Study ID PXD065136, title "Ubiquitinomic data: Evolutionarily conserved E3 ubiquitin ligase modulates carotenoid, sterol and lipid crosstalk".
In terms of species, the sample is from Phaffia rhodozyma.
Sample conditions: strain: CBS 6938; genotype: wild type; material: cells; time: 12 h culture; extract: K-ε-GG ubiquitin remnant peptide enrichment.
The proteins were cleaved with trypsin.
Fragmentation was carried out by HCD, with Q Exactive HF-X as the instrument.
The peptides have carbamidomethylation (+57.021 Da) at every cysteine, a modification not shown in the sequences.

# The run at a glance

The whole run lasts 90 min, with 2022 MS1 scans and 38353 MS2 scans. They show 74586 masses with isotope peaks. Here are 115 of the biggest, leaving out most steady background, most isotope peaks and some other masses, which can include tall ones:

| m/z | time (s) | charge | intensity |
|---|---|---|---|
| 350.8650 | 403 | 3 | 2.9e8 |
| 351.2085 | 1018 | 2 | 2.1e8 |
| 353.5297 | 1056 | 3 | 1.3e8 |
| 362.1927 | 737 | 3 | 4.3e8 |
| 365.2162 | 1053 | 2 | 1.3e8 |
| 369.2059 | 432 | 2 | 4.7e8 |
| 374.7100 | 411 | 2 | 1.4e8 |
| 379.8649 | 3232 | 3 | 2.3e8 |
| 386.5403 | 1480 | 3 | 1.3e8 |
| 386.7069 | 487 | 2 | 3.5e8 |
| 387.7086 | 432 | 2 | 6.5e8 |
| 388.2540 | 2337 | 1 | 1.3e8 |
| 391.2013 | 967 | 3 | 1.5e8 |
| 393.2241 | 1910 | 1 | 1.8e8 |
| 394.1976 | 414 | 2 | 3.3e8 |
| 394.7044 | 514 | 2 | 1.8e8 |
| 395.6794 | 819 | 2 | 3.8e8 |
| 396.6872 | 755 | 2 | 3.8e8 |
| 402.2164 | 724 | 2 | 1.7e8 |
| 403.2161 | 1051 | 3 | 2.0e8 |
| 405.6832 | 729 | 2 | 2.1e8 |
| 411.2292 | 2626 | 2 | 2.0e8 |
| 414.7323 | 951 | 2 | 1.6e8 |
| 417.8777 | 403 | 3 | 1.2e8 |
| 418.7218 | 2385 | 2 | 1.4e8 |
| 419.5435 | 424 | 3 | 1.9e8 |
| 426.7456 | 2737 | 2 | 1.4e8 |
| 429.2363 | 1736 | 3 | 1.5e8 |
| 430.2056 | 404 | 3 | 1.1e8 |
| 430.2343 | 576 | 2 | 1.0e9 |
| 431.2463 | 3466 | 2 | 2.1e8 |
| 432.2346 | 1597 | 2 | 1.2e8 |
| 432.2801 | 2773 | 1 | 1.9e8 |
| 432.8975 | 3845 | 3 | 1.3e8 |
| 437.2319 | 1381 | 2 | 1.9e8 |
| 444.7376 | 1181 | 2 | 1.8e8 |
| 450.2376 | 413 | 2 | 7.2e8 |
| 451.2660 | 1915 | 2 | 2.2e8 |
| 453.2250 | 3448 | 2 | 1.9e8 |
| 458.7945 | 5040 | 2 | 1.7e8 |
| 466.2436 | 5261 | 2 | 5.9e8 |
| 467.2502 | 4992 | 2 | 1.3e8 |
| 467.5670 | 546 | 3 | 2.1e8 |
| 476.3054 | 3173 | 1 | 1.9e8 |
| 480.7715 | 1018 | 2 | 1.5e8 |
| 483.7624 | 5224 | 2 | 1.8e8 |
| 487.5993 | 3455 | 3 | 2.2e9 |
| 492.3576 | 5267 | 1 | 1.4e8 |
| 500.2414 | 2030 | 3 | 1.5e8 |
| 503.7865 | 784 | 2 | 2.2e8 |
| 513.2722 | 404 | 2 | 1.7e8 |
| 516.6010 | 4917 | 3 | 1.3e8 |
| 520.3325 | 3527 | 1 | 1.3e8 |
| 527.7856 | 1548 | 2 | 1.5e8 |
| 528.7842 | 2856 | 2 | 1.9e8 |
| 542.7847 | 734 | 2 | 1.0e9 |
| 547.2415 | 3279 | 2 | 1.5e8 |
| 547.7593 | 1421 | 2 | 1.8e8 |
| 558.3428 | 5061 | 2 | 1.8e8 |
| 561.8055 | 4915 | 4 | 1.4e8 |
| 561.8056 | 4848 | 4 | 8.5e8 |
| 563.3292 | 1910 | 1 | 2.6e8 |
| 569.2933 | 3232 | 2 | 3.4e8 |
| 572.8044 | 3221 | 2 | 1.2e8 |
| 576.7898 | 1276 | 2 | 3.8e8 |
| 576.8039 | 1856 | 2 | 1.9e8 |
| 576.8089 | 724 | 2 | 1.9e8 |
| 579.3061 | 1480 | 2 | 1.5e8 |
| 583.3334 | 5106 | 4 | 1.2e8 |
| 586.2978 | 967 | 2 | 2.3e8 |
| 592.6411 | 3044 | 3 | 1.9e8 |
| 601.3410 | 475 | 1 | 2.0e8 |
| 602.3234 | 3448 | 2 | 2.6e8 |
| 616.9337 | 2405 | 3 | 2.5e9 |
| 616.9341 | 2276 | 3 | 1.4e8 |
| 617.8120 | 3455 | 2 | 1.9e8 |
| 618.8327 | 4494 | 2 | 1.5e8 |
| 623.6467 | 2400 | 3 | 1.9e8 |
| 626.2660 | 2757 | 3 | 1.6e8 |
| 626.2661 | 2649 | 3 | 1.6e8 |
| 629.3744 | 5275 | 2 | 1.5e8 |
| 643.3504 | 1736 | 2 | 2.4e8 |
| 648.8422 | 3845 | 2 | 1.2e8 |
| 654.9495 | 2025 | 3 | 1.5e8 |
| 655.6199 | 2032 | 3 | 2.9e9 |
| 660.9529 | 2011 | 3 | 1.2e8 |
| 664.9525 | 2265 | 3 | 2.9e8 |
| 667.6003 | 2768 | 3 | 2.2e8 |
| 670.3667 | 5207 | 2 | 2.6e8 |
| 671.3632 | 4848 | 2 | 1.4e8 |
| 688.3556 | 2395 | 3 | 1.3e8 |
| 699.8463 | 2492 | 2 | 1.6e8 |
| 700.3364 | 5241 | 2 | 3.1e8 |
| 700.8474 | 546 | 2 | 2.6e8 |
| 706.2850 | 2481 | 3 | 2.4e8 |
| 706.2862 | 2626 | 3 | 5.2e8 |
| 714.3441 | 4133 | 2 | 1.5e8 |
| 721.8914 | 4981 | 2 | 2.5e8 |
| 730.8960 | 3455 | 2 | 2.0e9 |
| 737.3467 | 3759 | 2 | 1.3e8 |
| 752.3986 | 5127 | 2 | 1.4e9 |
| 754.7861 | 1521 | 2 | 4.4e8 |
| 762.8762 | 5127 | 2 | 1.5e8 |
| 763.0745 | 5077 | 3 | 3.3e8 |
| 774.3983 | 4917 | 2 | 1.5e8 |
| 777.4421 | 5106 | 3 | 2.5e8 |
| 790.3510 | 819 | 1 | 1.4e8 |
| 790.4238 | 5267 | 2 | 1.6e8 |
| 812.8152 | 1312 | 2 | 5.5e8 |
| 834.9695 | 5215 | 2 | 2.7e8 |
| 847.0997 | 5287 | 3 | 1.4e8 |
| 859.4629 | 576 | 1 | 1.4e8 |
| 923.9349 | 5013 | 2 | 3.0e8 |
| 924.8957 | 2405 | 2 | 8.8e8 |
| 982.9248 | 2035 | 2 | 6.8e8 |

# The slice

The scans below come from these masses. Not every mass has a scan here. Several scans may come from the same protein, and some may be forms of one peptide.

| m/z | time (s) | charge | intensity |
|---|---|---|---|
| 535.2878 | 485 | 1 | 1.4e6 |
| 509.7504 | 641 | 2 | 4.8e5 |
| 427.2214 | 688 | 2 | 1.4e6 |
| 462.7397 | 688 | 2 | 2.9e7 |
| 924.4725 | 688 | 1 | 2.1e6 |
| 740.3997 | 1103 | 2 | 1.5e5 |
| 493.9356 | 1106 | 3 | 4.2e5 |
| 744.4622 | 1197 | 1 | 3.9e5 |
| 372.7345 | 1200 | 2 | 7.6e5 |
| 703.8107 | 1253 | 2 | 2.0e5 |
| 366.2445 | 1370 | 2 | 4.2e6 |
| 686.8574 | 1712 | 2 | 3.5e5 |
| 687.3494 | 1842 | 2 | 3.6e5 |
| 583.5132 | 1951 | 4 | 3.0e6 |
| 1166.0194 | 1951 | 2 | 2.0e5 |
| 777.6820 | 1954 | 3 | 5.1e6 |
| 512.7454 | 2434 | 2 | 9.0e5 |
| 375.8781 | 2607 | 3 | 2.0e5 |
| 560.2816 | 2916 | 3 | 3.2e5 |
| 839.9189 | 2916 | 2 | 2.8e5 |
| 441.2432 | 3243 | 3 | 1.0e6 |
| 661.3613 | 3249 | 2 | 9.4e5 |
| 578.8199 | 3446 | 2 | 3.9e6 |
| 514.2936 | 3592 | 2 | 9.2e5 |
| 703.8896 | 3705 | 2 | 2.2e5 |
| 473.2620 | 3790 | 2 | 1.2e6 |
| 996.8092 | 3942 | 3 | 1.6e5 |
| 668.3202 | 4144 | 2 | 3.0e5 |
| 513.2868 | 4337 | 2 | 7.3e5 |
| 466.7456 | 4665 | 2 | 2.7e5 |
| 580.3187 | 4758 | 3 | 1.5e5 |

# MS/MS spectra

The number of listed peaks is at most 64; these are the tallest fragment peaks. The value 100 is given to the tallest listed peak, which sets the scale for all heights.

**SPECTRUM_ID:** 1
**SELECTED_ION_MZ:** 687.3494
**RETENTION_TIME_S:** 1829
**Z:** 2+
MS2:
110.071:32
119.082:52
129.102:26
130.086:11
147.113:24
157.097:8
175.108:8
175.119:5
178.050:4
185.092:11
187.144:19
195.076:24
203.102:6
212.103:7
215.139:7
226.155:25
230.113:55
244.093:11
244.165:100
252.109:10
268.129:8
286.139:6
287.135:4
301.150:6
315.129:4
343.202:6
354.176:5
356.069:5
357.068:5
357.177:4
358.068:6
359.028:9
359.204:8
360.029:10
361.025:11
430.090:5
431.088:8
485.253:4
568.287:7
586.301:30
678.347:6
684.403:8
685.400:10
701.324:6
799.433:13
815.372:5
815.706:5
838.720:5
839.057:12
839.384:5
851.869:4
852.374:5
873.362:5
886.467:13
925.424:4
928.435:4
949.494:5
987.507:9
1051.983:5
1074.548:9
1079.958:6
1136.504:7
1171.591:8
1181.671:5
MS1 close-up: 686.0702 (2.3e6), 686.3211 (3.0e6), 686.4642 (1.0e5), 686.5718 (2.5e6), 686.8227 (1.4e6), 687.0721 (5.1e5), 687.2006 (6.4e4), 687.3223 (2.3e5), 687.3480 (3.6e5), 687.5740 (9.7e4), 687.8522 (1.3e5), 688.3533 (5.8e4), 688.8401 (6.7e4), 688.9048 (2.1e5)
Call: TTPSTSN[Deamidated]GAQALPK
How sure: 98%
Ion assignments: [(129.102, "y1-H2O+"), (130.086, "y1-NH3+"), (147.113, "y1+"), (175.108, "a2+"), (185.092, "b2-H2O+"), (203.102, "b2+"), (226.155, "y2-H2O+"), (244.093, "int. N[Deamidated]GA"), (244.165, "y2+"), (268.129, "int. TPS-H2O"), (286.139, "int. TPS"), (485.253, "y10-H2O++"), (586.301, "y12++"), (678.347, "precursor-H2O++"), (684.403, "y7+"), (799.433, "y8+"), (886.467, "y9+"), (987.507, "y10+"), (1074.548, "y11+"), (1171.591, "y12+")]

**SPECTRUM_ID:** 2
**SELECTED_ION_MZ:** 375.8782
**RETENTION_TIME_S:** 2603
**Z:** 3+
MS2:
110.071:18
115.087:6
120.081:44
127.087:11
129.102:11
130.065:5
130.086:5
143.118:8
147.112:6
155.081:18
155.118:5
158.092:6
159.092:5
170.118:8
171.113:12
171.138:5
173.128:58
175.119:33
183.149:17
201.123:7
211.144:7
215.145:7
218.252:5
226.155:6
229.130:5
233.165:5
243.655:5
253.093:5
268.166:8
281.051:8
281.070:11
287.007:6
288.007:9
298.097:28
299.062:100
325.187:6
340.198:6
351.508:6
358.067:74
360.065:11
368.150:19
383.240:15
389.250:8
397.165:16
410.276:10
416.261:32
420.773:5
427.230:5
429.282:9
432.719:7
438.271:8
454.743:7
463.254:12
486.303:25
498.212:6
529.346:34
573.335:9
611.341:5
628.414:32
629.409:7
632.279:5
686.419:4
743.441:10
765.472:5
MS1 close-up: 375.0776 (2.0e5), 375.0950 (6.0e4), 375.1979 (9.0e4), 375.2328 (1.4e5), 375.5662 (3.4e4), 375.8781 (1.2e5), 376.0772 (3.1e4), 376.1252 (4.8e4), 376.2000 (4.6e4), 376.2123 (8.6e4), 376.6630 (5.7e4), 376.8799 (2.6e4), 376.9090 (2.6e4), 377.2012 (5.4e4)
Call: TVCHVLGLAR
How sure: 99%
Ion assignments: [(110.071, "imm(H)"), (158.092, "y1-NH3+"), (173.128, "a2+"), (175.119, "y1+"), (201.123, "b2+"), (229.130, "y2-NH3+"), (383.240, "y7++"), (397.165, "int. VCH"), (416.261, "y4+"), (454.743, "y8-NH3++"), (463.254, "y8++"), (498.212, "b4+"), (529.346, "y5+"), (628.414, "y6+"), (765.472, "y7+")]

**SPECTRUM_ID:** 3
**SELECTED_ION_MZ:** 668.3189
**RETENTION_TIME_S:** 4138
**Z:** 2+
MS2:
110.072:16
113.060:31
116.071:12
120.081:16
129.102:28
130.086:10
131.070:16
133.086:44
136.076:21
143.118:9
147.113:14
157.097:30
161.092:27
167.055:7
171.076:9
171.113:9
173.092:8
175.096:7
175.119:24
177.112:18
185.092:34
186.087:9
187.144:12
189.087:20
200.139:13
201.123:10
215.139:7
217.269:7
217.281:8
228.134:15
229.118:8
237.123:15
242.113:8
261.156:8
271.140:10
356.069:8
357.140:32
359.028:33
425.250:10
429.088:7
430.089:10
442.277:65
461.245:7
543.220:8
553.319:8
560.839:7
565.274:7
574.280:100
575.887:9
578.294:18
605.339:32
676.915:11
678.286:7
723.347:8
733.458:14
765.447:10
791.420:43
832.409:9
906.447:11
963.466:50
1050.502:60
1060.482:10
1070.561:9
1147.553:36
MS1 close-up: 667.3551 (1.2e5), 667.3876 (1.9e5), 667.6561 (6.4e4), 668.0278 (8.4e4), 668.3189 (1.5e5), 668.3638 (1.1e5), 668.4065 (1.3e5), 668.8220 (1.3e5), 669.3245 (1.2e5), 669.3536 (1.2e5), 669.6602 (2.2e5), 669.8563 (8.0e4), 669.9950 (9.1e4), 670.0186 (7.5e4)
Call: TSPSGDWYPGLR
How sure: 99%
Ion assignments: [(136.076, "imm(Y)"), (143.118, "int. GL-CO"), (157.097, "int. SP-CO"), (161.092, "a2+"), (171.076, "b2-H2O+"), (171.113, "int. GL"), (175.119, "y1+"), (185.092, "int. SP"), (189.087, "b2+"), (242.113, "int. PSG"), (357.140, "int. PSGD"), (425.250, "y4-NH3+"), (442.277, "y4+"), (543.220, "int. PSGDW"), (565.274, "y10-H2O++"), (574.280, "y10++"), (605.339, "y5+"), (791.420, "y6+"), (906.447, "y7+"), (963.466, "y8+"), (1050.502, "y9+"), (1147.553, "y10+")]

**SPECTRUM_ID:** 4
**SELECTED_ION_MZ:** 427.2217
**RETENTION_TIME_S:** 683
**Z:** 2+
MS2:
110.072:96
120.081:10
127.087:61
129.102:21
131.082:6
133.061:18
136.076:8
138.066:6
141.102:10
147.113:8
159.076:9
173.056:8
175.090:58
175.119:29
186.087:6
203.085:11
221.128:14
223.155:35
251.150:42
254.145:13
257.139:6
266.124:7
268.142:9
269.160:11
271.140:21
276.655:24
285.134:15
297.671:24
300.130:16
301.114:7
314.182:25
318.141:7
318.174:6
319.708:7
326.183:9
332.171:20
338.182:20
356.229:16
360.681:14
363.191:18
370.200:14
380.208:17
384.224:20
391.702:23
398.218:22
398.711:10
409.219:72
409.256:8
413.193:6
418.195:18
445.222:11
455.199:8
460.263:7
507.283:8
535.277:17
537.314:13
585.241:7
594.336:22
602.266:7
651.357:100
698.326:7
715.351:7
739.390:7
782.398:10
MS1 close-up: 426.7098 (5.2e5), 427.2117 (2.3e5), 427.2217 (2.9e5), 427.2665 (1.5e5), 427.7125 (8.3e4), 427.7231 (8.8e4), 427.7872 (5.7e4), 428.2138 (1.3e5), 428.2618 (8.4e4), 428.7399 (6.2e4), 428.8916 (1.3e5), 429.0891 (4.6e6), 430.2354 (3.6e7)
Call: [Carbamyl]-AAMKAYR
How sure: 80%
Ion assignments: [(136.076, "imm(Y)"), (175.119, "y1+"), (186.087, "b2+"), (269.160, "y4++"), (338.182, "y2+"), (370.200, "y6++"), (409.219, "y3+"), (445.222, "b4+"), (537.314, "y4+"), (739.390, "y6+")]

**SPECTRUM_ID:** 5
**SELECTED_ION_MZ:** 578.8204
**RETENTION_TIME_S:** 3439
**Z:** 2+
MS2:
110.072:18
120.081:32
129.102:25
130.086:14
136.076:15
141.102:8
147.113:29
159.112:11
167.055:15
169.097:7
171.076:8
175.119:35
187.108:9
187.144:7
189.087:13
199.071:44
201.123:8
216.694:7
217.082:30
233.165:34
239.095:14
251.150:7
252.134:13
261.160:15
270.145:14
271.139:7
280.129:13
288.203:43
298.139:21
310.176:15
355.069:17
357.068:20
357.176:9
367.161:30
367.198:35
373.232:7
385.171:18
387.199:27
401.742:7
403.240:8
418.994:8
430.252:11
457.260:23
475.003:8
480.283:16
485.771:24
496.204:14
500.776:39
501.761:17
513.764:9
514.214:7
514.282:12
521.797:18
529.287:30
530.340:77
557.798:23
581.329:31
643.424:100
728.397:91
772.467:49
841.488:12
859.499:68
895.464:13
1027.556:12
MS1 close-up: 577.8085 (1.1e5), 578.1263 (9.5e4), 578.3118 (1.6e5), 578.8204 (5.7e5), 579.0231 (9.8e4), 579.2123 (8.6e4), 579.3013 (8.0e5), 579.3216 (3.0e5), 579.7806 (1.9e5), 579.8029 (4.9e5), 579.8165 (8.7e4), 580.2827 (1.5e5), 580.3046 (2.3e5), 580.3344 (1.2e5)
Call: [Gln->pyro-Glu]-QSVSELK[GG]LR
How sure: 99%
Ion assignments: [(171.076, "a2+"), (175.119, "y1+"), (199.071, "b2+"), (270.145, "a3+"), (280.129, "b3-H2O+"), (288.203, "y2+"), (298.139, "b3+"), (357.176, "a4+"), (367.161, "b4-H2O+"), (385.171, "b4+"), (430.252, "y6++"), (496.204, "b5-H2O+"), (514.214, "b5+"), (530.340, "y3+"), (643.424, "y4+"), (772.467, "y5+"), (841.488, "y6-H2O+"), (859.499, "y6+")]

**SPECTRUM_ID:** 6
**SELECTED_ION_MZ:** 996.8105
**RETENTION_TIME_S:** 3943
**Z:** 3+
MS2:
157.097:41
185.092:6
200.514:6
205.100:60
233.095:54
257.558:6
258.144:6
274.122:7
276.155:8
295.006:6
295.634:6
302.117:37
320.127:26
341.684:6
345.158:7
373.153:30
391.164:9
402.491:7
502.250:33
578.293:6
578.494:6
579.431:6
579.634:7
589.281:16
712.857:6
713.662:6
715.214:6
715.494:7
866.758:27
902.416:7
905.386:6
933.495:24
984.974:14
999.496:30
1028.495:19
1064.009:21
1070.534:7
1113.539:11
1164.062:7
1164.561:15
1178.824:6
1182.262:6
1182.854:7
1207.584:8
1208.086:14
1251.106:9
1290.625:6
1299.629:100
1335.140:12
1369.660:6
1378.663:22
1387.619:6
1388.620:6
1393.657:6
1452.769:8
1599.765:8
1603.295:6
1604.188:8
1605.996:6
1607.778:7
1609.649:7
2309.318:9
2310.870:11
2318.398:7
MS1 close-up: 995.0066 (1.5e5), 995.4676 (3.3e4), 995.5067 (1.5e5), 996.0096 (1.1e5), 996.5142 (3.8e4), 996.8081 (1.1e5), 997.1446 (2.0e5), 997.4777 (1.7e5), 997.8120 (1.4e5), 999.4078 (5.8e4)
Call: TMSAPSSTVASGSGPSRDELAPAELSPEEK
How sure: 99%
Ion assignments: [(157.097, "int. PS-CO"), (185.092, "int. PS"), (205.100, "a2+"), (233.095, "b2+"), (258.144, "y2-H2O+"), (276.155, "y2+"), (302.117, "b3-H2O+"), (320.127, "b3+"), (373.153, "b4-H2O+"), (391.164, "b4+"), (502.250, "y4+"), (589.281, "y5+"), (984.974, "y19++"), (999.496, "y9+"), (1028.495, "y20++"), (1064.009, "y21++"), (1070.534, "y10+"), (1113.539, "y22++"), (1164.062, "y23++"), (1164.561, "y23++ iso1"), (1207.584, "y24++"), (1208.086, "y24++ iso1"), (1251.106, "y25++"), (1290.625, "y26-H2O++"), (1299.629, "y26++"), (1335.140, "y27++"), (1369.660, "y28-H2O++"), (1378.663, "y28++"), (1387.619, "b16-H2O+"), (1388.620, "b16-H2O+ iso1")]

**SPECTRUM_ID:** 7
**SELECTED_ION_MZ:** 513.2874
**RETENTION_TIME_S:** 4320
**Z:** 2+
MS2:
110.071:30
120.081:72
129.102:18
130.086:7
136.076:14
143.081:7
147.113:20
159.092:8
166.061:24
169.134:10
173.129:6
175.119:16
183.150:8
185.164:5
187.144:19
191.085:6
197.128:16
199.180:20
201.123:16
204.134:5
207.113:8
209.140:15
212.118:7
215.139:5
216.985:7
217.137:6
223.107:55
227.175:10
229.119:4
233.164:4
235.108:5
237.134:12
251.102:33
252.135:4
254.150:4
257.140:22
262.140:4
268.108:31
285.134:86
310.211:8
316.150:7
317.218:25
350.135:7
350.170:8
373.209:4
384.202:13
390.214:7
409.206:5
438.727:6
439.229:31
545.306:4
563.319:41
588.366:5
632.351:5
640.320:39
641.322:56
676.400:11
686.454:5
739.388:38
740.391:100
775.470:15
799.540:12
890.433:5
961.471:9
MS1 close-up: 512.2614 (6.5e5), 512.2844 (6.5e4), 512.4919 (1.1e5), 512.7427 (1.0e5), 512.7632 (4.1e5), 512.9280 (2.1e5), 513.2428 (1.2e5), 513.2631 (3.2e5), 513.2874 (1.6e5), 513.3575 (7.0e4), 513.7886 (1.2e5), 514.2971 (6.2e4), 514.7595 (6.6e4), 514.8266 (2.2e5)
Call: SYVIPTAFK
How sure: 99%
Ion assignments: [(120.081, "imm(F)"), (129.102, "y1-H2O+"), (130.086, "y1-NH3+"), (136.076, "imm(Y)"), (147.113, "y1+"), (223.107, "a2+"), (251.102, "b2+"), (310.211, "int. VIP"), (350.170, "b3+"), (545.306, "y5-H2O+"), (563.319, "y5+"), (676.400, "y6+"), (775.470, "y7+")]

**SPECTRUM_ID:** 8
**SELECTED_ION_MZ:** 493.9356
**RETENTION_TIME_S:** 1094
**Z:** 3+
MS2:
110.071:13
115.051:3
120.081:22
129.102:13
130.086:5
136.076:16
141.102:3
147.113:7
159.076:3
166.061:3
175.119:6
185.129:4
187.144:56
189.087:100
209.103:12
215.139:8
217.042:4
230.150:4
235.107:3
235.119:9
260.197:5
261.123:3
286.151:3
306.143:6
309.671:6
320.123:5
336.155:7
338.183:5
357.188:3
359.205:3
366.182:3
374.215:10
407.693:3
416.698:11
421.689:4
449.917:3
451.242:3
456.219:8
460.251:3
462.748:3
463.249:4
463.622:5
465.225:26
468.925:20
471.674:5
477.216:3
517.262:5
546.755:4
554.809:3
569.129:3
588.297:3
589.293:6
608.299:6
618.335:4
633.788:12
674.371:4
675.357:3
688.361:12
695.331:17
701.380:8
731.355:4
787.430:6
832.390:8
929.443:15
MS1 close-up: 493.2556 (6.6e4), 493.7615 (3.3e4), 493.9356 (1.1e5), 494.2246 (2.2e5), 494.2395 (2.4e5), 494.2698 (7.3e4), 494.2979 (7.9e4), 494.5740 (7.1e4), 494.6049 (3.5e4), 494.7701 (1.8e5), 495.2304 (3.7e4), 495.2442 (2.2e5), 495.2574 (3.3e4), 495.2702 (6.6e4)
Call: EK[GG]ALHVVEQGQK
How sure: 90%
Ion assignments: [(110.071, "imm(H)"), (129.102, "y1-H2O+"), (130.086, "y1-NH3+"), (147.113, "y1+"), (338.183, "b5-H2O++"), (460.251, "y4+"), (462.748, "y8++"), (554.809, "y10++"), (589.293, "y5+"), (675.357, "b5-H2O+"), (688.361, "y6+"), (787.430, "y7+")]
Looks chimeric with: TISSYPHSSASSTR, 3+, precursor 494.24. Ions: y1+ 175.119, b2+ 215.139, y6+ 608.299, y7+ 695.331, y8+ 832.390, y9+ 929.443

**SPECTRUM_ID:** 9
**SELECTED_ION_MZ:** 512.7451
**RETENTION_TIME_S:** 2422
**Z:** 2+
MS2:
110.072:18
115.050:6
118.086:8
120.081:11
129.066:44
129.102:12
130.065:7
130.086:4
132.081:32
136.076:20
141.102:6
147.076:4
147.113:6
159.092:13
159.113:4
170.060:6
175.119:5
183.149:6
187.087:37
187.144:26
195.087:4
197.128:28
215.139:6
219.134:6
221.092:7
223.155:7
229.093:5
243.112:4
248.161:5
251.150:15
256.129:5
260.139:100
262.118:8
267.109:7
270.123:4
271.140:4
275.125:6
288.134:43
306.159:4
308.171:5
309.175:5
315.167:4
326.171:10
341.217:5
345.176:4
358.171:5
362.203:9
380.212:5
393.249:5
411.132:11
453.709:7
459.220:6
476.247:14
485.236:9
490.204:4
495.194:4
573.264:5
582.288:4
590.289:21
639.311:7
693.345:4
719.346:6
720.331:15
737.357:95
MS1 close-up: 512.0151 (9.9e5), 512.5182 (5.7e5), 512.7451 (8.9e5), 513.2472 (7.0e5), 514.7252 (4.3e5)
Call: TWFNNNTK
How sure: 99%
Ion assignments: [(120.081, "imm(F)"), (129.102, "y1-H2O+"), (130.086, "y1-NH3+"), (147.113, "y1+"), (159.092, "imm(W)"), (229.093, "int. NN"), (248.161, "y2+"), (260.139, "a2+"), (262.118, "int. FN"), (270.123, "b2-H2O+"), (288.134, "b2+"), (345.176, "y3-NH3+"), (362.203, "y3+"), (453.709, "y7-NH3++"), (459.220, "y4-NH3+"), (476.247, "y4+"), (490.204, "int. FNNN"), (573.264, "y5-NH3+"), (590.289, "y5+"), (719.346, "y6-H2O+"), (720.331, "y6-NH3+"), (737.357, "y6+")]

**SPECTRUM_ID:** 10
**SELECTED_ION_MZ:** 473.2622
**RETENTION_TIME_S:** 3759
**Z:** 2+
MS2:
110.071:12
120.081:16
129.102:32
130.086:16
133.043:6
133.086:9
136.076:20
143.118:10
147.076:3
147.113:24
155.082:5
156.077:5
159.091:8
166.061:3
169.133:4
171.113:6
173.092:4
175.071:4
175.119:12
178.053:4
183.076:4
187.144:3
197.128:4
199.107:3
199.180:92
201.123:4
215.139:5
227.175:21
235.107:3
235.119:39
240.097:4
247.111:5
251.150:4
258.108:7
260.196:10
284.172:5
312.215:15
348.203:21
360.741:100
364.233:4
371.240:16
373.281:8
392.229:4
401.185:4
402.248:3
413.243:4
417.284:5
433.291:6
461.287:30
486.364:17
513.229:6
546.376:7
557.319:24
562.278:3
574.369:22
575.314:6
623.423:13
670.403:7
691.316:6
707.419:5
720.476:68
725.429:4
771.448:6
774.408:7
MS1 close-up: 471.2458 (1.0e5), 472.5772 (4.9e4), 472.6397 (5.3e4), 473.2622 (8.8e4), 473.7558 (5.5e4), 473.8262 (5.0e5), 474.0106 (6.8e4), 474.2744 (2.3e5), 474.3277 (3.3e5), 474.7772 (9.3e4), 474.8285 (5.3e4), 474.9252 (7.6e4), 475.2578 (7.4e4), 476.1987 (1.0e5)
Call: SSTLWPVR
How sure: 90%
Ion assignments: [(147.076, "a2+"), (159.091, "imm(W)"), (175.071, "b2+"), (175.119, "y1+"), (258.108, "b3-H2O+"), (371.240, "y3+"), (557.319, "y4+"), (670.403, "y5+"), (771.448, "y6+")]

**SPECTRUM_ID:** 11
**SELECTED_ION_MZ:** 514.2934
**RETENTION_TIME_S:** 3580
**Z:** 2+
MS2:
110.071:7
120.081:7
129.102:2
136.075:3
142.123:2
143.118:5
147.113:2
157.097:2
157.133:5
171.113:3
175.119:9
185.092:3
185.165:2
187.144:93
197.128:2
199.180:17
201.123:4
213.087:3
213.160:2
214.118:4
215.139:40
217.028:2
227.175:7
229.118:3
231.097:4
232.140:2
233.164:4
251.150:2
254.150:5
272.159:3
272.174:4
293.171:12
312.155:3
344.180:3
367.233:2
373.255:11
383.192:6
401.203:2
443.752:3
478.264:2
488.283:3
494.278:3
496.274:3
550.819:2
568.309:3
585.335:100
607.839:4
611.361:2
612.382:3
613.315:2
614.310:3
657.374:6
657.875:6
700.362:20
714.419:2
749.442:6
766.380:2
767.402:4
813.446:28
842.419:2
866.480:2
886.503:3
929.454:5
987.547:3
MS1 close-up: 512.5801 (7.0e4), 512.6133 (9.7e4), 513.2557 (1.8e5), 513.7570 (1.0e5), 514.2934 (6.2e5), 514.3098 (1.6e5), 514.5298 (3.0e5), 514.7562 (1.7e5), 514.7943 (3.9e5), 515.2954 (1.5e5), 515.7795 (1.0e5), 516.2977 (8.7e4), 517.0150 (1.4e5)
Call: TLIDPDVVR
How sure: 99%
Ion assignments: [(175.119, "y1+"), (185.092, "int. DP-CO"), (187.144, "a2+"), (197.128, "b2-H2O+"), (199.180, "int. LI-CO"), (201.123, "int. ID-CO"), (213.087, "int. DP"), (215.139, "b2+"), (227.175, "int. LI"), (229.118, "int. ID"), (293.171, "y5++"), (312.155, "int. PDV"), (373.255, "y3+"), (488.283, "y4+"), (568.309, "y5-NH3+"), (585.335, "y5+"), (700.362, "y6+"), (813.446, "y7+")]

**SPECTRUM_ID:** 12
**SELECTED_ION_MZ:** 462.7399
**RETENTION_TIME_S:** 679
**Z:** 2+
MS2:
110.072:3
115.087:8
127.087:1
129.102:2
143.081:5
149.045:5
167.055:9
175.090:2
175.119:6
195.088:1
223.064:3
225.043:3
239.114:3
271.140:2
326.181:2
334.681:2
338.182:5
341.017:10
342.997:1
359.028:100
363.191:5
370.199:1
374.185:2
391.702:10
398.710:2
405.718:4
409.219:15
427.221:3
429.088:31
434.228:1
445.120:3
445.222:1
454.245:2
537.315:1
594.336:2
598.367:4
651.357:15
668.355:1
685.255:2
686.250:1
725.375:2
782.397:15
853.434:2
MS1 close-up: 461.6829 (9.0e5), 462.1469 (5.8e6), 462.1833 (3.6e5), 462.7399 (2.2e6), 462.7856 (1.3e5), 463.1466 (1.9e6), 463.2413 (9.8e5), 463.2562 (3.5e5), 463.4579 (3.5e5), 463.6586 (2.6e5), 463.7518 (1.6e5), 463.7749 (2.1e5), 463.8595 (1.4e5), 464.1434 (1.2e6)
Call: AAMK[GG]AYR
How sure: 99%
Ion assignments: [(115.087, "a2+"), (143.081, "b2+"), (175.119, "y1+"), (326.181, "y4++"), (338.182, "y2+"), (391.702, "y5++"), (409.219, "y3+"), (427.221, "y6++"), (445.222, "int. AMK[GG]"), (651.357, "y4+"), (782.397, "y5+"), (853.434, "y6+")]

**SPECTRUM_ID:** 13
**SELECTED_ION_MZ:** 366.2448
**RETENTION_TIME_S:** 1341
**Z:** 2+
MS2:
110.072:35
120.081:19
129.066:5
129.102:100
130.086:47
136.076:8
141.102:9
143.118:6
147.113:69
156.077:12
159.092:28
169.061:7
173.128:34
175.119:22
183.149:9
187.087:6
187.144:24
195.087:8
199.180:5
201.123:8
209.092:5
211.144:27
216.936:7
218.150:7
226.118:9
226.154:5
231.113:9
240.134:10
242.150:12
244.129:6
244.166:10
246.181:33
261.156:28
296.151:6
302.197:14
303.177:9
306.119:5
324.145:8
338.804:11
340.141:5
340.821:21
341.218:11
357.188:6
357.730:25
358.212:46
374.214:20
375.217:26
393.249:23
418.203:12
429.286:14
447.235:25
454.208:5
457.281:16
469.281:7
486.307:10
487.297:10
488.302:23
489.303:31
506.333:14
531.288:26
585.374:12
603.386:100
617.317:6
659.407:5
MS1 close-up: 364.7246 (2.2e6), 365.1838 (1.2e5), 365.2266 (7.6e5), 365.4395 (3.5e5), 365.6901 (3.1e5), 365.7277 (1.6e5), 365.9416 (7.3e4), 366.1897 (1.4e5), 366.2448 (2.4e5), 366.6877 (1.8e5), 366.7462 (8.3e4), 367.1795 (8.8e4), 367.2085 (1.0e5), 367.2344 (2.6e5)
Call: no peptide assigned

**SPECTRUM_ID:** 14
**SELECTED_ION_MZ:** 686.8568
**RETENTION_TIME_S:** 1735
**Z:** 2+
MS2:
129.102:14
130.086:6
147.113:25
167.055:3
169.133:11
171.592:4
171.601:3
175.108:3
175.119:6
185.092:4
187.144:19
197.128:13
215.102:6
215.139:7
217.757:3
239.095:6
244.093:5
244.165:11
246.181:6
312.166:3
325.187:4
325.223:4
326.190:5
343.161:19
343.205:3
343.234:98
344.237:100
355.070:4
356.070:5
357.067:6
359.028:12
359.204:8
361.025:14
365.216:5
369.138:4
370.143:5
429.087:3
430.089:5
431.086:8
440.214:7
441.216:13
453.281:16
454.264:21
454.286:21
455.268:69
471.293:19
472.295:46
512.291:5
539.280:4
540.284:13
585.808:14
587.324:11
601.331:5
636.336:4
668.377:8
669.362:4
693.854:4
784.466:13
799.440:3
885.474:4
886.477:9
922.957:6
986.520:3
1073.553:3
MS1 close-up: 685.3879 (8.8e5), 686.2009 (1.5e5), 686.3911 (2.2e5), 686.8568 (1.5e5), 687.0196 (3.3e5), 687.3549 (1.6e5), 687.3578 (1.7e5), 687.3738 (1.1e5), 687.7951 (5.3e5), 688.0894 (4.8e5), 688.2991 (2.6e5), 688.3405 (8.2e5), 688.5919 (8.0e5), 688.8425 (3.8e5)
Relative to scan 1, the neutral mass is about 0.99 Da lighter. Recurring here: scan 1's y1+ and y2+. Shifted by that mass, divided by the ion's charge: scan 1's y9+ to 885.474, y10+ to 986.520, y11+ to 1073.553, y12++ to 585.808.
Call: TTPSTSNGAQALPK
How sure: 90%
Ion assignments: [(129.102, "y1-H2O+"), (130.086, "y1-NH3+"), (147.113, "y1+"), (175.108, "a2+"), (185.092, "b2-H2O+"), (244.165, "y2+"), (585.808, "y12++"), (636.336, "y13++"), (885.474, "y9+"), (986.520, "y10+"), (1073.553, "y11+")]

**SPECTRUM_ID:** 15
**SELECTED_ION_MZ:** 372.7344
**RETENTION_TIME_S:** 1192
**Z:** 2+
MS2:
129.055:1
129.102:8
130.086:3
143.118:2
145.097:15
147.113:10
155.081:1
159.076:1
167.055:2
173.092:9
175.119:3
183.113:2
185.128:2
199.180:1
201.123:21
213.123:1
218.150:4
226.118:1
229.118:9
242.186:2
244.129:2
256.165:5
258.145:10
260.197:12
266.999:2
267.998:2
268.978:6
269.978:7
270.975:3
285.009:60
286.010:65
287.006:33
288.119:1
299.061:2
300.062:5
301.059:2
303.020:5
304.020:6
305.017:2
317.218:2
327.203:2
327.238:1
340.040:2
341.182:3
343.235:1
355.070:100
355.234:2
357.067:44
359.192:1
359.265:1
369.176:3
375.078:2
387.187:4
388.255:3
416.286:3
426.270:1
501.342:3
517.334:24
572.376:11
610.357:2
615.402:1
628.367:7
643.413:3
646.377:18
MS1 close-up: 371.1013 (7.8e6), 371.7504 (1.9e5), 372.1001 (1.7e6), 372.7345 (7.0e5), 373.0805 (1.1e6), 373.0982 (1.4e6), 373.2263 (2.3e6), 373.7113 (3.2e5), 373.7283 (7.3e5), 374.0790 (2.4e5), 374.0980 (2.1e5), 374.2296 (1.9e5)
Call: TAALAVAK
How sure: 99%
Ion assignments: [(129.102, "y1-H2O+"), (130.086, "y1-NH3+"), (145.097, "a2+"), (147.113, "y1+"), (155.081, "b2-H2O+"), (173.092, "b2+"), (201.123, "y2-NH3+"), (218.150, "y2+"), (226.118, "b3-H2O+"), (244.129, "b3+"), (317.218, "y3+"), (388.255, "y4+"), (501.342, "y5+"), (572.376, "y6+"), (643.413, "y7+")]
Looks chimeric with: VETGVIK, 2+, precursor 373.23. Ions: b2+ 229.118, y2+ 260.197, y3+ 359.265, b4+ 387.187, y4+ 416.286, y5+ 517.334, y6+ 646.377

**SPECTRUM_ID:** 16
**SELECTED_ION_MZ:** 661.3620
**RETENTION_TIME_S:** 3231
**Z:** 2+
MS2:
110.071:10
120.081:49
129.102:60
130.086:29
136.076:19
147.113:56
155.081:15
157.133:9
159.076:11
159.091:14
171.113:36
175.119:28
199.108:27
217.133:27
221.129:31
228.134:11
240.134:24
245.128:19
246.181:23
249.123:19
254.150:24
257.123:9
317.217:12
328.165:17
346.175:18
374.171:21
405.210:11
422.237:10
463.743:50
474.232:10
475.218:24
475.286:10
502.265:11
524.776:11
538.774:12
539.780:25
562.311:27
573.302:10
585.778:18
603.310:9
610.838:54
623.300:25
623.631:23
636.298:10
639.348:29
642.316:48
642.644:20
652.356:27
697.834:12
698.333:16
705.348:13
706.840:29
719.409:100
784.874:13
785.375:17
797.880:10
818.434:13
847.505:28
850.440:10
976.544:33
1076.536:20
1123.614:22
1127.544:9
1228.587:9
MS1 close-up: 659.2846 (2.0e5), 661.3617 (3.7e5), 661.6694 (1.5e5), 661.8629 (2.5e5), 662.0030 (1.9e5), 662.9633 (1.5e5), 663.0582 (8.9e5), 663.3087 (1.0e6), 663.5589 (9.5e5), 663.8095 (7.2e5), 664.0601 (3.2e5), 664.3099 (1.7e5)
Call: TPFEKPFSAAVK
How sure: 99%
Ion assignments: [(120.081, "imm(F)"), (129.102, "y1-H2O+"), (130.086, "y1-NH3+"), (147.113, "y1+"), (159.076, "int. SA"), (171.113, "a2+"), (199.108, "b2+"), (217.133, "int. PF-CO"), (245.128, "int. PF"), (246.181, "y2+"), (317.217, "y3+"), (328.165, "b3-H2O+"), (346.175, "b3+"), (374.171, "int. PFE"), (405.210, "int. FEK"), (474.232, "int. PFSAA"), (475.218, "b4+"), (475.286, "y5+"), (502.265, "int. PFEK"), (538.774, "b10++"), (562.311, "y10++"), (573.302, "int. PFSAAV"), (603.310, "b5+"), (610.838, "y11++"), (652.356, "precursor-H2O++"), (719.409, "y7+"), (847.505, "y8+"), (976.544, "y9+"), (1076.536, "b10+"), (1123.614, "y10+")]

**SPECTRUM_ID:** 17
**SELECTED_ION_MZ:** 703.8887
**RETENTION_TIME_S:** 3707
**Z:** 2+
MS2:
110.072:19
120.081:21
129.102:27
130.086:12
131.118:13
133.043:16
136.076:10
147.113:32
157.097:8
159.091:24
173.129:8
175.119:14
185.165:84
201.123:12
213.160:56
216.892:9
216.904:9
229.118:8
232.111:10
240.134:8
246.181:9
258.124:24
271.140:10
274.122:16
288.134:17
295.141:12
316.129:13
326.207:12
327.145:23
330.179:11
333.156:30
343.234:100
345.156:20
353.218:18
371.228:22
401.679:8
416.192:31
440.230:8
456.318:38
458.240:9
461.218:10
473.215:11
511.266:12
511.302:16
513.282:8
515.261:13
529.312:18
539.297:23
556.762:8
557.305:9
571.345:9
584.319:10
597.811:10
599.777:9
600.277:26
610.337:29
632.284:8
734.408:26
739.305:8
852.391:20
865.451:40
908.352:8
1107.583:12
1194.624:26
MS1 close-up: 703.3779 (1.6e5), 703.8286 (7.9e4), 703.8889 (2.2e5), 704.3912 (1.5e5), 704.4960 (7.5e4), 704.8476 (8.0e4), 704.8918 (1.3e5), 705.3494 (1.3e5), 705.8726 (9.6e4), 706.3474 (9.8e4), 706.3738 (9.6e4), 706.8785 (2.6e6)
Call: VLSK[GG]MYDIPVK
How sure: 99%
Ion assignments: [(129.102, "y1-H2O+"), (130.086, "y1-NH3+"), (136.076, "imm(Y)"), (147.113, "y1+"), (185.165, "a2+"), (213.160, "b2+"), (246.181, "y2+"), (326.207, "y3-NH3+"), (343.234, "y3+"), (456.318, "y4+"), (461.218, "int. SK[GG]M"), (571.345, "y5+"), (597.811, "y9++"), (734.408, "y6+"), (865.451, "y7+"), (1107.583, "y8+"), (1194.624, "y9+")]

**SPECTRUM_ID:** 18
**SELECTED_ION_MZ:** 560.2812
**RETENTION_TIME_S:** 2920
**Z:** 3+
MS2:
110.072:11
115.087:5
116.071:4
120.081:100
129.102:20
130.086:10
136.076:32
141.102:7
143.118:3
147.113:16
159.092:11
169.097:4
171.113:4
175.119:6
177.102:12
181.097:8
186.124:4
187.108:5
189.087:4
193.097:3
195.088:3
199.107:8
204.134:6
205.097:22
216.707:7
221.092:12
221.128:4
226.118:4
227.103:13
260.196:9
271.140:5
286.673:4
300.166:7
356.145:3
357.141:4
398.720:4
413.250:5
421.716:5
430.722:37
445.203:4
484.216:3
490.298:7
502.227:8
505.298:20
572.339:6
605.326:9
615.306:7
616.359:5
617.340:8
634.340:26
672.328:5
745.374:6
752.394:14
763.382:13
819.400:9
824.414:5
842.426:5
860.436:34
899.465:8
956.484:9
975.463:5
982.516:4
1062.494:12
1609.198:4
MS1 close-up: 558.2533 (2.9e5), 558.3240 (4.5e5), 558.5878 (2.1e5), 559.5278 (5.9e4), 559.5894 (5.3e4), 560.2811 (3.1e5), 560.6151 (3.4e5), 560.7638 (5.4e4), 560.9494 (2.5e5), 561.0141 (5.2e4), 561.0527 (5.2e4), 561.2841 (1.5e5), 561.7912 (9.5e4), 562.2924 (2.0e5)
Call: FGLGK[GG]SDPEEGSTLK
How sure: 99%
Ion assignments: [(120.081, "imm(F)"), (129.102, "y1-H2O+"), (130.086, "y1-NH3+"), (143.118, "int. GL-CO"), (147.113, "y1+"), (171.113, "int. GL"), (177.102, "a2+"), (189.087, "int. ST"), (199.107, "int. PE-CO"), (205.097, "b2+"), (227.103, "int. PE"), (260.196, "y2+"), (300.166, "int. GK[GG]"), (356.145, "int. PEE"), (413.250, "int. LGK[GG]"), (421.716, "y8-H2O++"), (430.722, "y8++"), (445.203, "int. K[GG]SD"), (502.227, "int. GK[GG]SD"), (505.298, "y5+"), (617.340, "b5+"), (634.340, "y6+"), (672.328, "y12-H2O++"), (745.374, "y7-H2O+"), (763.382, "y7+"), (819.400, "b7+"), (842.426, "y8-H2O+"), (860.436, "y8+"), (975.463, "y9+"), (1062.494, "y10+")]

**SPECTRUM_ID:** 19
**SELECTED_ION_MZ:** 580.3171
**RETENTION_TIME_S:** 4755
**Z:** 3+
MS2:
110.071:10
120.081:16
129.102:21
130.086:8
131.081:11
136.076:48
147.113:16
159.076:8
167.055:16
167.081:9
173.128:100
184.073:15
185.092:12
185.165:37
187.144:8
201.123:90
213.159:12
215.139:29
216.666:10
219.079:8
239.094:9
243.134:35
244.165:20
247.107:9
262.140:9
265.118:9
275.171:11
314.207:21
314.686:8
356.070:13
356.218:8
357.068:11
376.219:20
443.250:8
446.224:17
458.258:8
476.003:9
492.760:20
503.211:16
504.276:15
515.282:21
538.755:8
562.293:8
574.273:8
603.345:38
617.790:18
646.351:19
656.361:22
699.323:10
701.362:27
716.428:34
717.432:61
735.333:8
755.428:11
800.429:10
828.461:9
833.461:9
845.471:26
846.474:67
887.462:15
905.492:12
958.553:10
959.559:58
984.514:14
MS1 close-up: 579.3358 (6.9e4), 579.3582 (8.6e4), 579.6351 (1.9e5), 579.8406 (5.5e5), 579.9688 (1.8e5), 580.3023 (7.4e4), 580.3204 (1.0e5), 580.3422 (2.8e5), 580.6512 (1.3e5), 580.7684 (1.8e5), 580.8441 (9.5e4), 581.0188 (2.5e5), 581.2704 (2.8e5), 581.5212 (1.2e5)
Call: TTKDPLVPSVWGPVDK
How sure: 99%
Ion assignments: [(129.102, "y1-H2O+"), (130.086, "y1-NH3+"), (147.113, "y1+"), (185.092, "b2-H2O+"), (262.140, "y2+"), (446.224, "b4+"), (458.258, "y4+"), (492.760, "y9++"), (515.282, "y5+"), (656.361, "b6+"), (701.362, "y6+"), (755.428, "b7+"), (800.429, "y7+"), (887.462, "y8+"), (984.514, "y9+")]
Looks chimeric with: SLLEIVQTGAK, 2+, precursor 579.84. Ions: b2+ 201.123, y3+ 275.171, b3+ 314.207, y4+ 376.219, b4+ 443.250, y5+ 504.276, y6+ 603.345, y7+ 716.428, y8+ 845.471, y9+ 958.553

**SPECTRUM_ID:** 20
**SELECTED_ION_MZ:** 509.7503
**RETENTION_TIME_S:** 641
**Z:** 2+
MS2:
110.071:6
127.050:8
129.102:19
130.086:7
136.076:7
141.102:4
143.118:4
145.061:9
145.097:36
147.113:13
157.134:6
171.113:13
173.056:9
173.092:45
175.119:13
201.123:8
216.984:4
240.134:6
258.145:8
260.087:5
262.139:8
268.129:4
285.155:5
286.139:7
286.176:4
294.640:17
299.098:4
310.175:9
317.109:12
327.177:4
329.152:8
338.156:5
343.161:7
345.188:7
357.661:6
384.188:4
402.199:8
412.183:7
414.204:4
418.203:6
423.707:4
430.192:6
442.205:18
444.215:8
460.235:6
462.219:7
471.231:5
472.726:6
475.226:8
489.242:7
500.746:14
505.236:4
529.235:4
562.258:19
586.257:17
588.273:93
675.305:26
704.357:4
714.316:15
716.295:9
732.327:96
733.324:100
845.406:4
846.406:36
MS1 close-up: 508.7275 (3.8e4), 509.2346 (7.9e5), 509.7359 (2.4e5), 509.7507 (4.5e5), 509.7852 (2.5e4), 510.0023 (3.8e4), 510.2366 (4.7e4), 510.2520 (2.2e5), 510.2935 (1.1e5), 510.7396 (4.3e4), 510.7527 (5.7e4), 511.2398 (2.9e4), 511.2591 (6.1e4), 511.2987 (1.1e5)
Call: TALGNGSNER
How sure: 90%
Ion assignments: [(145.097, "a2+"), (173.092, "b2+"), (175.119, "y1+"), (285.155, "int. LGN"), (286.176, "b3+"), (418.203, "y3+"), (423.707, "y8++"), (500.746, "precursor-H2O++"), (505.236, "y4+"), (562.258, "y5+"), (716.295, "y7-NH3+"), (733.324, "y7+"), (846.406, "y8+")]

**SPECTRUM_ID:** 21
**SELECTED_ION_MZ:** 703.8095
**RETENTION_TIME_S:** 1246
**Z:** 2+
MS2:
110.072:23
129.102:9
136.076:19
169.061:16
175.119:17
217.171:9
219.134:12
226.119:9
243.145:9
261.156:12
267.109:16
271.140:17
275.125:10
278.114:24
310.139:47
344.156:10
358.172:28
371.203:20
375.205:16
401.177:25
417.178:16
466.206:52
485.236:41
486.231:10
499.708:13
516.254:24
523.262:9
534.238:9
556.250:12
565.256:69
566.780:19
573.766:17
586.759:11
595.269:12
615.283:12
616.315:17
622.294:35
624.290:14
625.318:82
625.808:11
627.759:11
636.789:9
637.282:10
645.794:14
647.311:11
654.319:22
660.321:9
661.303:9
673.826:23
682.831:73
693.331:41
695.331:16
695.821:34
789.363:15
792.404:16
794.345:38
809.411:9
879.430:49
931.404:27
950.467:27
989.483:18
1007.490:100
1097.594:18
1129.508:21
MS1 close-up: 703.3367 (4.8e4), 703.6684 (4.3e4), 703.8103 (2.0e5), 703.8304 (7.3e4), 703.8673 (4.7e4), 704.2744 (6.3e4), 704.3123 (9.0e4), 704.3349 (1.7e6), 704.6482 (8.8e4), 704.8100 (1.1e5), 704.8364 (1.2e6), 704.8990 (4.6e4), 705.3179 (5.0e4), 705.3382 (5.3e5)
Call: YNPTHGMSTQDR
How sure: 90%
Ion assignments: [(110.072, "imm(H)"), (136.076, "imm(Y)"), (175.119, "y1+"), (278.114, "b2+"), (466.206, "y8++"), (556.250, "y10-H2O++"), (565.256, "y10++"), (794.345, "y7+"), (931.404, "y8+"), (1129.508, "y10+")]

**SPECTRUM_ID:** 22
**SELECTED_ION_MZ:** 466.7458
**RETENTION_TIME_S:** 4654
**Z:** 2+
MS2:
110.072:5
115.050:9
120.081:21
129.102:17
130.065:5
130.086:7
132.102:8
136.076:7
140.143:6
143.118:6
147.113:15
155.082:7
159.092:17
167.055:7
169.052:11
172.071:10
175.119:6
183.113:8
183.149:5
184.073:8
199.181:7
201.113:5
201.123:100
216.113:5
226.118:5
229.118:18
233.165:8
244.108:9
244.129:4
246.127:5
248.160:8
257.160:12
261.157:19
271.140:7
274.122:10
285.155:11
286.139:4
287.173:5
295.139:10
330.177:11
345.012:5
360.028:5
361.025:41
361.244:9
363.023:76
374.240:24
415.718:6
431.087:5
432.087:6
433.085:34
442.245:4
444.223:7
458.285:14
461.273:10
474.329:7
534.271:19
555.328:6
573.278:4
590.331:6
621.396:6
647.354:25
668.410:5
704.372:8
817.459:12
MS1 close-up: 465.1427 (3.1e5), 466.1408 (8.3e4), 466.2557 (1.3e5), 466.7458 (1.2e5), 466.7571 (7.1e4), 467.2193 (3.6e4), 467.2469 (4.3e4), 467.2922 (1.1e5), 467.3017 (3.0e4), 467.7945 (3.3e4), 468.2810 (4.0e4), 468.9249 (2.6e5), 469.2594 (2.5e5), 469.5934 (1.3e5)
Call: DLGWSK[GG]L
How sure: 99%
Ion assignments: [(132.102, "y1+"), (159.092, "imm(W)"), (201.123, "a2+"), (229.118, "b2+"), (286.139, "b3+"), (374.240, "y2+"), (444.223, "int. LGWS"), (461.273, "y3+"), (573.278, "int. GWSK[GG]"), (647.354, "y4+"), (704.372, "y5+"), (817.459, "y6+")]

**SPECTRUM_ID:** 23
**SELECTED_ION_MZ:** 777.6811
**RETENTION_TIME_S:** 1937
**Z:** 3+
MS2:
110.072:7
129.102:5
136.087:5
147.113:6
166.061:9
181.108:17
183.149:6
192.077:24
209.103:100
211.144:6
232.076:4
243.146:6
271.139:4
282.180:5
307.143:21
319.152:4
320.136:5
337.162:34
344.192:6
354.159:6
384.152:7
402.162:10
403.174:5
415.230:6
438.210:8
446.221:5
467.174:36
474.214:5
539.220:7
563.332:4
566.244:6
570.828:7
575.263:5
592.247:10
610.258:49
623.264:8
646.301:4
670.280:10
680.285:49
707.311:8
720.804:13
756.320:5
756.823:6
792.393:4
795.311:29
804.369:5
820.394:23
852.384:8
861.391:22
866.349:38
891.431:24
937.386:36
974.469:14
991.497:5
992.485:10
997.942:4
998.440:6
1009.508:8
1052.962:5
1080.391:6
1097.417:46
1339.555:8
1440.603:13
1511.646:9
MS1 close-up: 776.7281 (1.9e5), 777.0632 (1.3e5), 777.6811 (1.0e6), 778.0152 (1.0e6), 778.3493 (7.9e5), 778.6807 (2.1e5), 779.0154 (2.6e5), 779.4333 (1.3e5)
Call: AHQTGDPLATK[GG]CAADGGVCCK
How sure: 99%
Ion assignments: [(110.072, "imm(H)"), (129.102, "y1-H2O+"), (147.113, "y1+"), (181.108, "a2+"), (183.149, "int. PL-CO"), (209.103, "b2+"), (211.144, "int. PL"), (232.076, "int. CA"), (282.180, "int. PLA"), (307.143, "y2+"), (319.152, "b3-H2O+"), (320.136, "b3-NH3+"), (337.162, "b3+"), (344.192, "int. TK[GG]"), (354.159, "b7++"), (402.162, "int. QTGD"), (403.174, "int. K[GG]C"), (415.230, "int. ATK[GG]"), (438.210, "b4+"), (446.221, "b9++"), (467.174, "y3+"), (474.214, "int. K[GG]CA"), (566.244, "y4+"), (575.263, "int. ATK[GG]C"), (592.247, "b6-H2O+"), (610.258, "b6+"), (623.264, "y5+"), (670.280, "y11++"), (680.285, "y6+"), (707.311, "b7+"), (720.804, "y12++"), (756.320, "y13++"), (756.823, "y13++ iso1"), (795.311, "y7+"), (820.394, "b8+"), (852.384, "y15-H2O++"), (861.391, "y15++"), (866.349, "y8+"), (891.431, "b9+"), (937.386, "y9+"), (974.469, "b10-H2O+"), (992.485, "b10+"), (997.942, "y18++"), (998.440, "y18++ iso1"), (1052.962, "y19-H2O++"), (1080.391, "y10-NH3+"), (1097.417, "y10+"), (1339.555, "y11+"), (1440.603, "y12+"), (1511.646, "y13+")]

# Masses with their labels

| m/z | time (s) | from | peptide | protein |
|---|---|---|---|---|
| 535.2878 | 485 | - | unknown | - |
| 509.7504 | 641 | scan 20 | TALGNGSNER | ubiquitinyl hydrolase 1 (A0A0F7SQW2) |
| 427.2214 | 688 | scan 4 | [Carbamyl]-AAMKAYR (uncertain) | Peptidase M20, dimerisation domain (A0A0F7SF20), if the peptide is right |
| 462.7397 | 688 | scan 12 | AAMK[GG]AYR | Peptidase M20, dimerisation domain (A0A0F7SF20) |
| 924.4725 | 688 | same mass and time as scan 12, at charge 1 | AAMK[GG]AYR | Peptidase M20, dimerisation domain (A0A0F7SF20) |
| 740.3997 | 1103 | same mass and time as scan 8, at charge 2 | EK[GG]ALHVVEQGQK | AP complex subunit beta (A0A0F7SJK5) |
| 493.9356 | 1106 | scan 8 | EK[GG]ALHVVEQGQK | AP complex subunit beta (A0A0F7SJK5) |
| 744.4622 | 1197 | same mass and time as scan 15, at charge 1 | TAALAVAK | AP complex subunit beta (A0A0F7SJK5) |
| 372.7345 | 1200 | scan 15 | TAALAVAK | AP complex subunit beta (A0A0F7SJK5) |
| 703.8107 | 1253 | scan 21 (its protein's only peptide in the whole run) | YNPTHGMSTQDR | Complex 1 LYR protein (A0A0F7SLI0) (rests on one peptide) |
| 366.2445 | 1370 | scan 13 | unknown | - |
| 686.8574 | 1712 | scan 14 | TTPSTSNGAQALPK | Uncharacterized membrane protein (A0A0F7SFY2) |
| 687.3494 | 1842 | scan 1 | TTPSTSN[Deamidated]GAQALPK | Uncharacterized membrane protein (A0A0F7SFY2) |
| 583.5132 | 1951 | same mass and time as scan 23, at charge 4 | AHQTGDPLATK[GG]CAADGGVCCK | Uncharacterized membrane protein (A0A0F7SFY2) |
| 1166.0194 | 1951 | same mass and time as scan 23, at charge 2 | AHQTGDPLATK[GG]CAADGGVCCK | Uncharacterized membrane protein (A0A0F7SFY2) |
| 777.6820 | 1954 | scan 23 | AHQTGDPLATK[GG]CAADGGVCCK | Uncharacterized membrane protein (A0A0F7SFY2) |
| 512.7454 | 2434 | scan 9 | TWFNNNTK | Peptidase M20, dimerisation domain (A0A0F7SF20) |
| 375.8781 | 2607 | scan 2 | TVCHVLGLAR | DNA polymerase epsilon catalytic subunit (A0A0F7SGV6) |
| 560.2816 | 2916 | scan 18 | FGLGK[GG]SDPEEGSTLK | Uncharacterized membrane protein (A0A0F7SFY2) |
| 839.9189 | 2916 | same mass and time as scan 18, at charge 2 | FGLGK[GG]SDPEEGSTLK | Uncharacterized membrane protein (A0A0F7SFY2) |
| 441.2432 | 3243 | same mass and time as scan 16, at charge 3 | TPFEKPFSAAVK | ubiquitinyl hydrolase 1 (A0A0F7SQW2) |
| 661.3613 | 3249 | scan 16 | TPFEKPFSAAVK | ubiquitinyl hydrolase 1 (A0A0F7SQW2) |
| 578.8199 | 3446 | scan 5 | [Gln->pyro-Glu]-QSVSELK[GG]LR | Guanine nucleotide-binding protein subunit gamma (A0A0F7SR15) |
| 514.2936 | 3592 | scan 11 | TLIDPDVVR | Uncharacterized membrane protein (A0A0F7SFY2) |
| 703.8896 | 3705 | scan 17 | VLSK[GG]MYDIPVK | Peptidase M20, dimerisation domain (A0A0F7SF20) |
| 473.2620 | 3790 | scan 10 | SSTLWPVR | Uncharacterized membrane protein (A0A0F7SFY2) |
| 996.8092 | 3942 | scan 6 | TMSAPSSTVASGSGPSRDELAPAELSPEEK | ubiquitinyl hydrolase 1 (A0A0F7SQW2) |
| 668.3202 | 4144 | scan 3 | TSPSGDWYPGLR | ubiquitinyl hydrolase 1 (A0A0F7SQW2) |
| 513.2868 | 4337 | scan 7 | SYVIPTAFK | Peptidase M20, dimerisation domain (A0A0F7SF20) |
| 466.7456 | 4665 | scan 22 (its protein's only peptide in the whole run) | DLGWSK[GG]L | NADH:ubiquinone oxidoreductase intermediate-associated protein 30 (A0A0F7SLL3) (rests on one peptide) |
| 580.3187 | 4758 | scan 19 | TTKDPLVPSVWGPVDK | Guanine nucleotide-binding protein subunit gamma (A0A0F7SR15) |

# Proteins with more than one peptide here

- Scans 1, 10, 11, 14, 18 and 23: 5 peptides of Uncharacterized membrane protein (A0A0F7SFY2, Phaffia rhodozyma). These scans cover residues 2-15, 41-48, 66-86, 95-103 and 233-247 of its 365 residues.
- Scans 3, 6, 16 and 20: 4 peptides of ubiquitinyl hydrolase 1 (A0A0F7SQW2, Phaffia rhodozyma). These scans cover residues 69-98, 235-246, 410-419 and 1173-1184 of its 1370 residues.
- Scans 5 and 19: 2 peptides of Guanine nucleotide-binding protein subunit gamma (A0A0F7SR15, Phaffia rhodozyma). These scans cover residues 8-16 and 49-64 of its 70 residues.
- Scans 7, 9, 12 and 17: 4 peptides of Peptidase M20, dimerisation domain (A0A0F7SF20, Phaffia rhodozyma). These scans cover residues 123-131, 184-190, 376-386 and 467-474 of its 475 residues. Scan 4 may belong here too.
- Scans 8 and 15: 2 peptides of AP complex subunit beta (A0A0F7SJK5, Phaffia rhodozyma). These scans cover residues 134-141 and 622-633 of its 762 residues.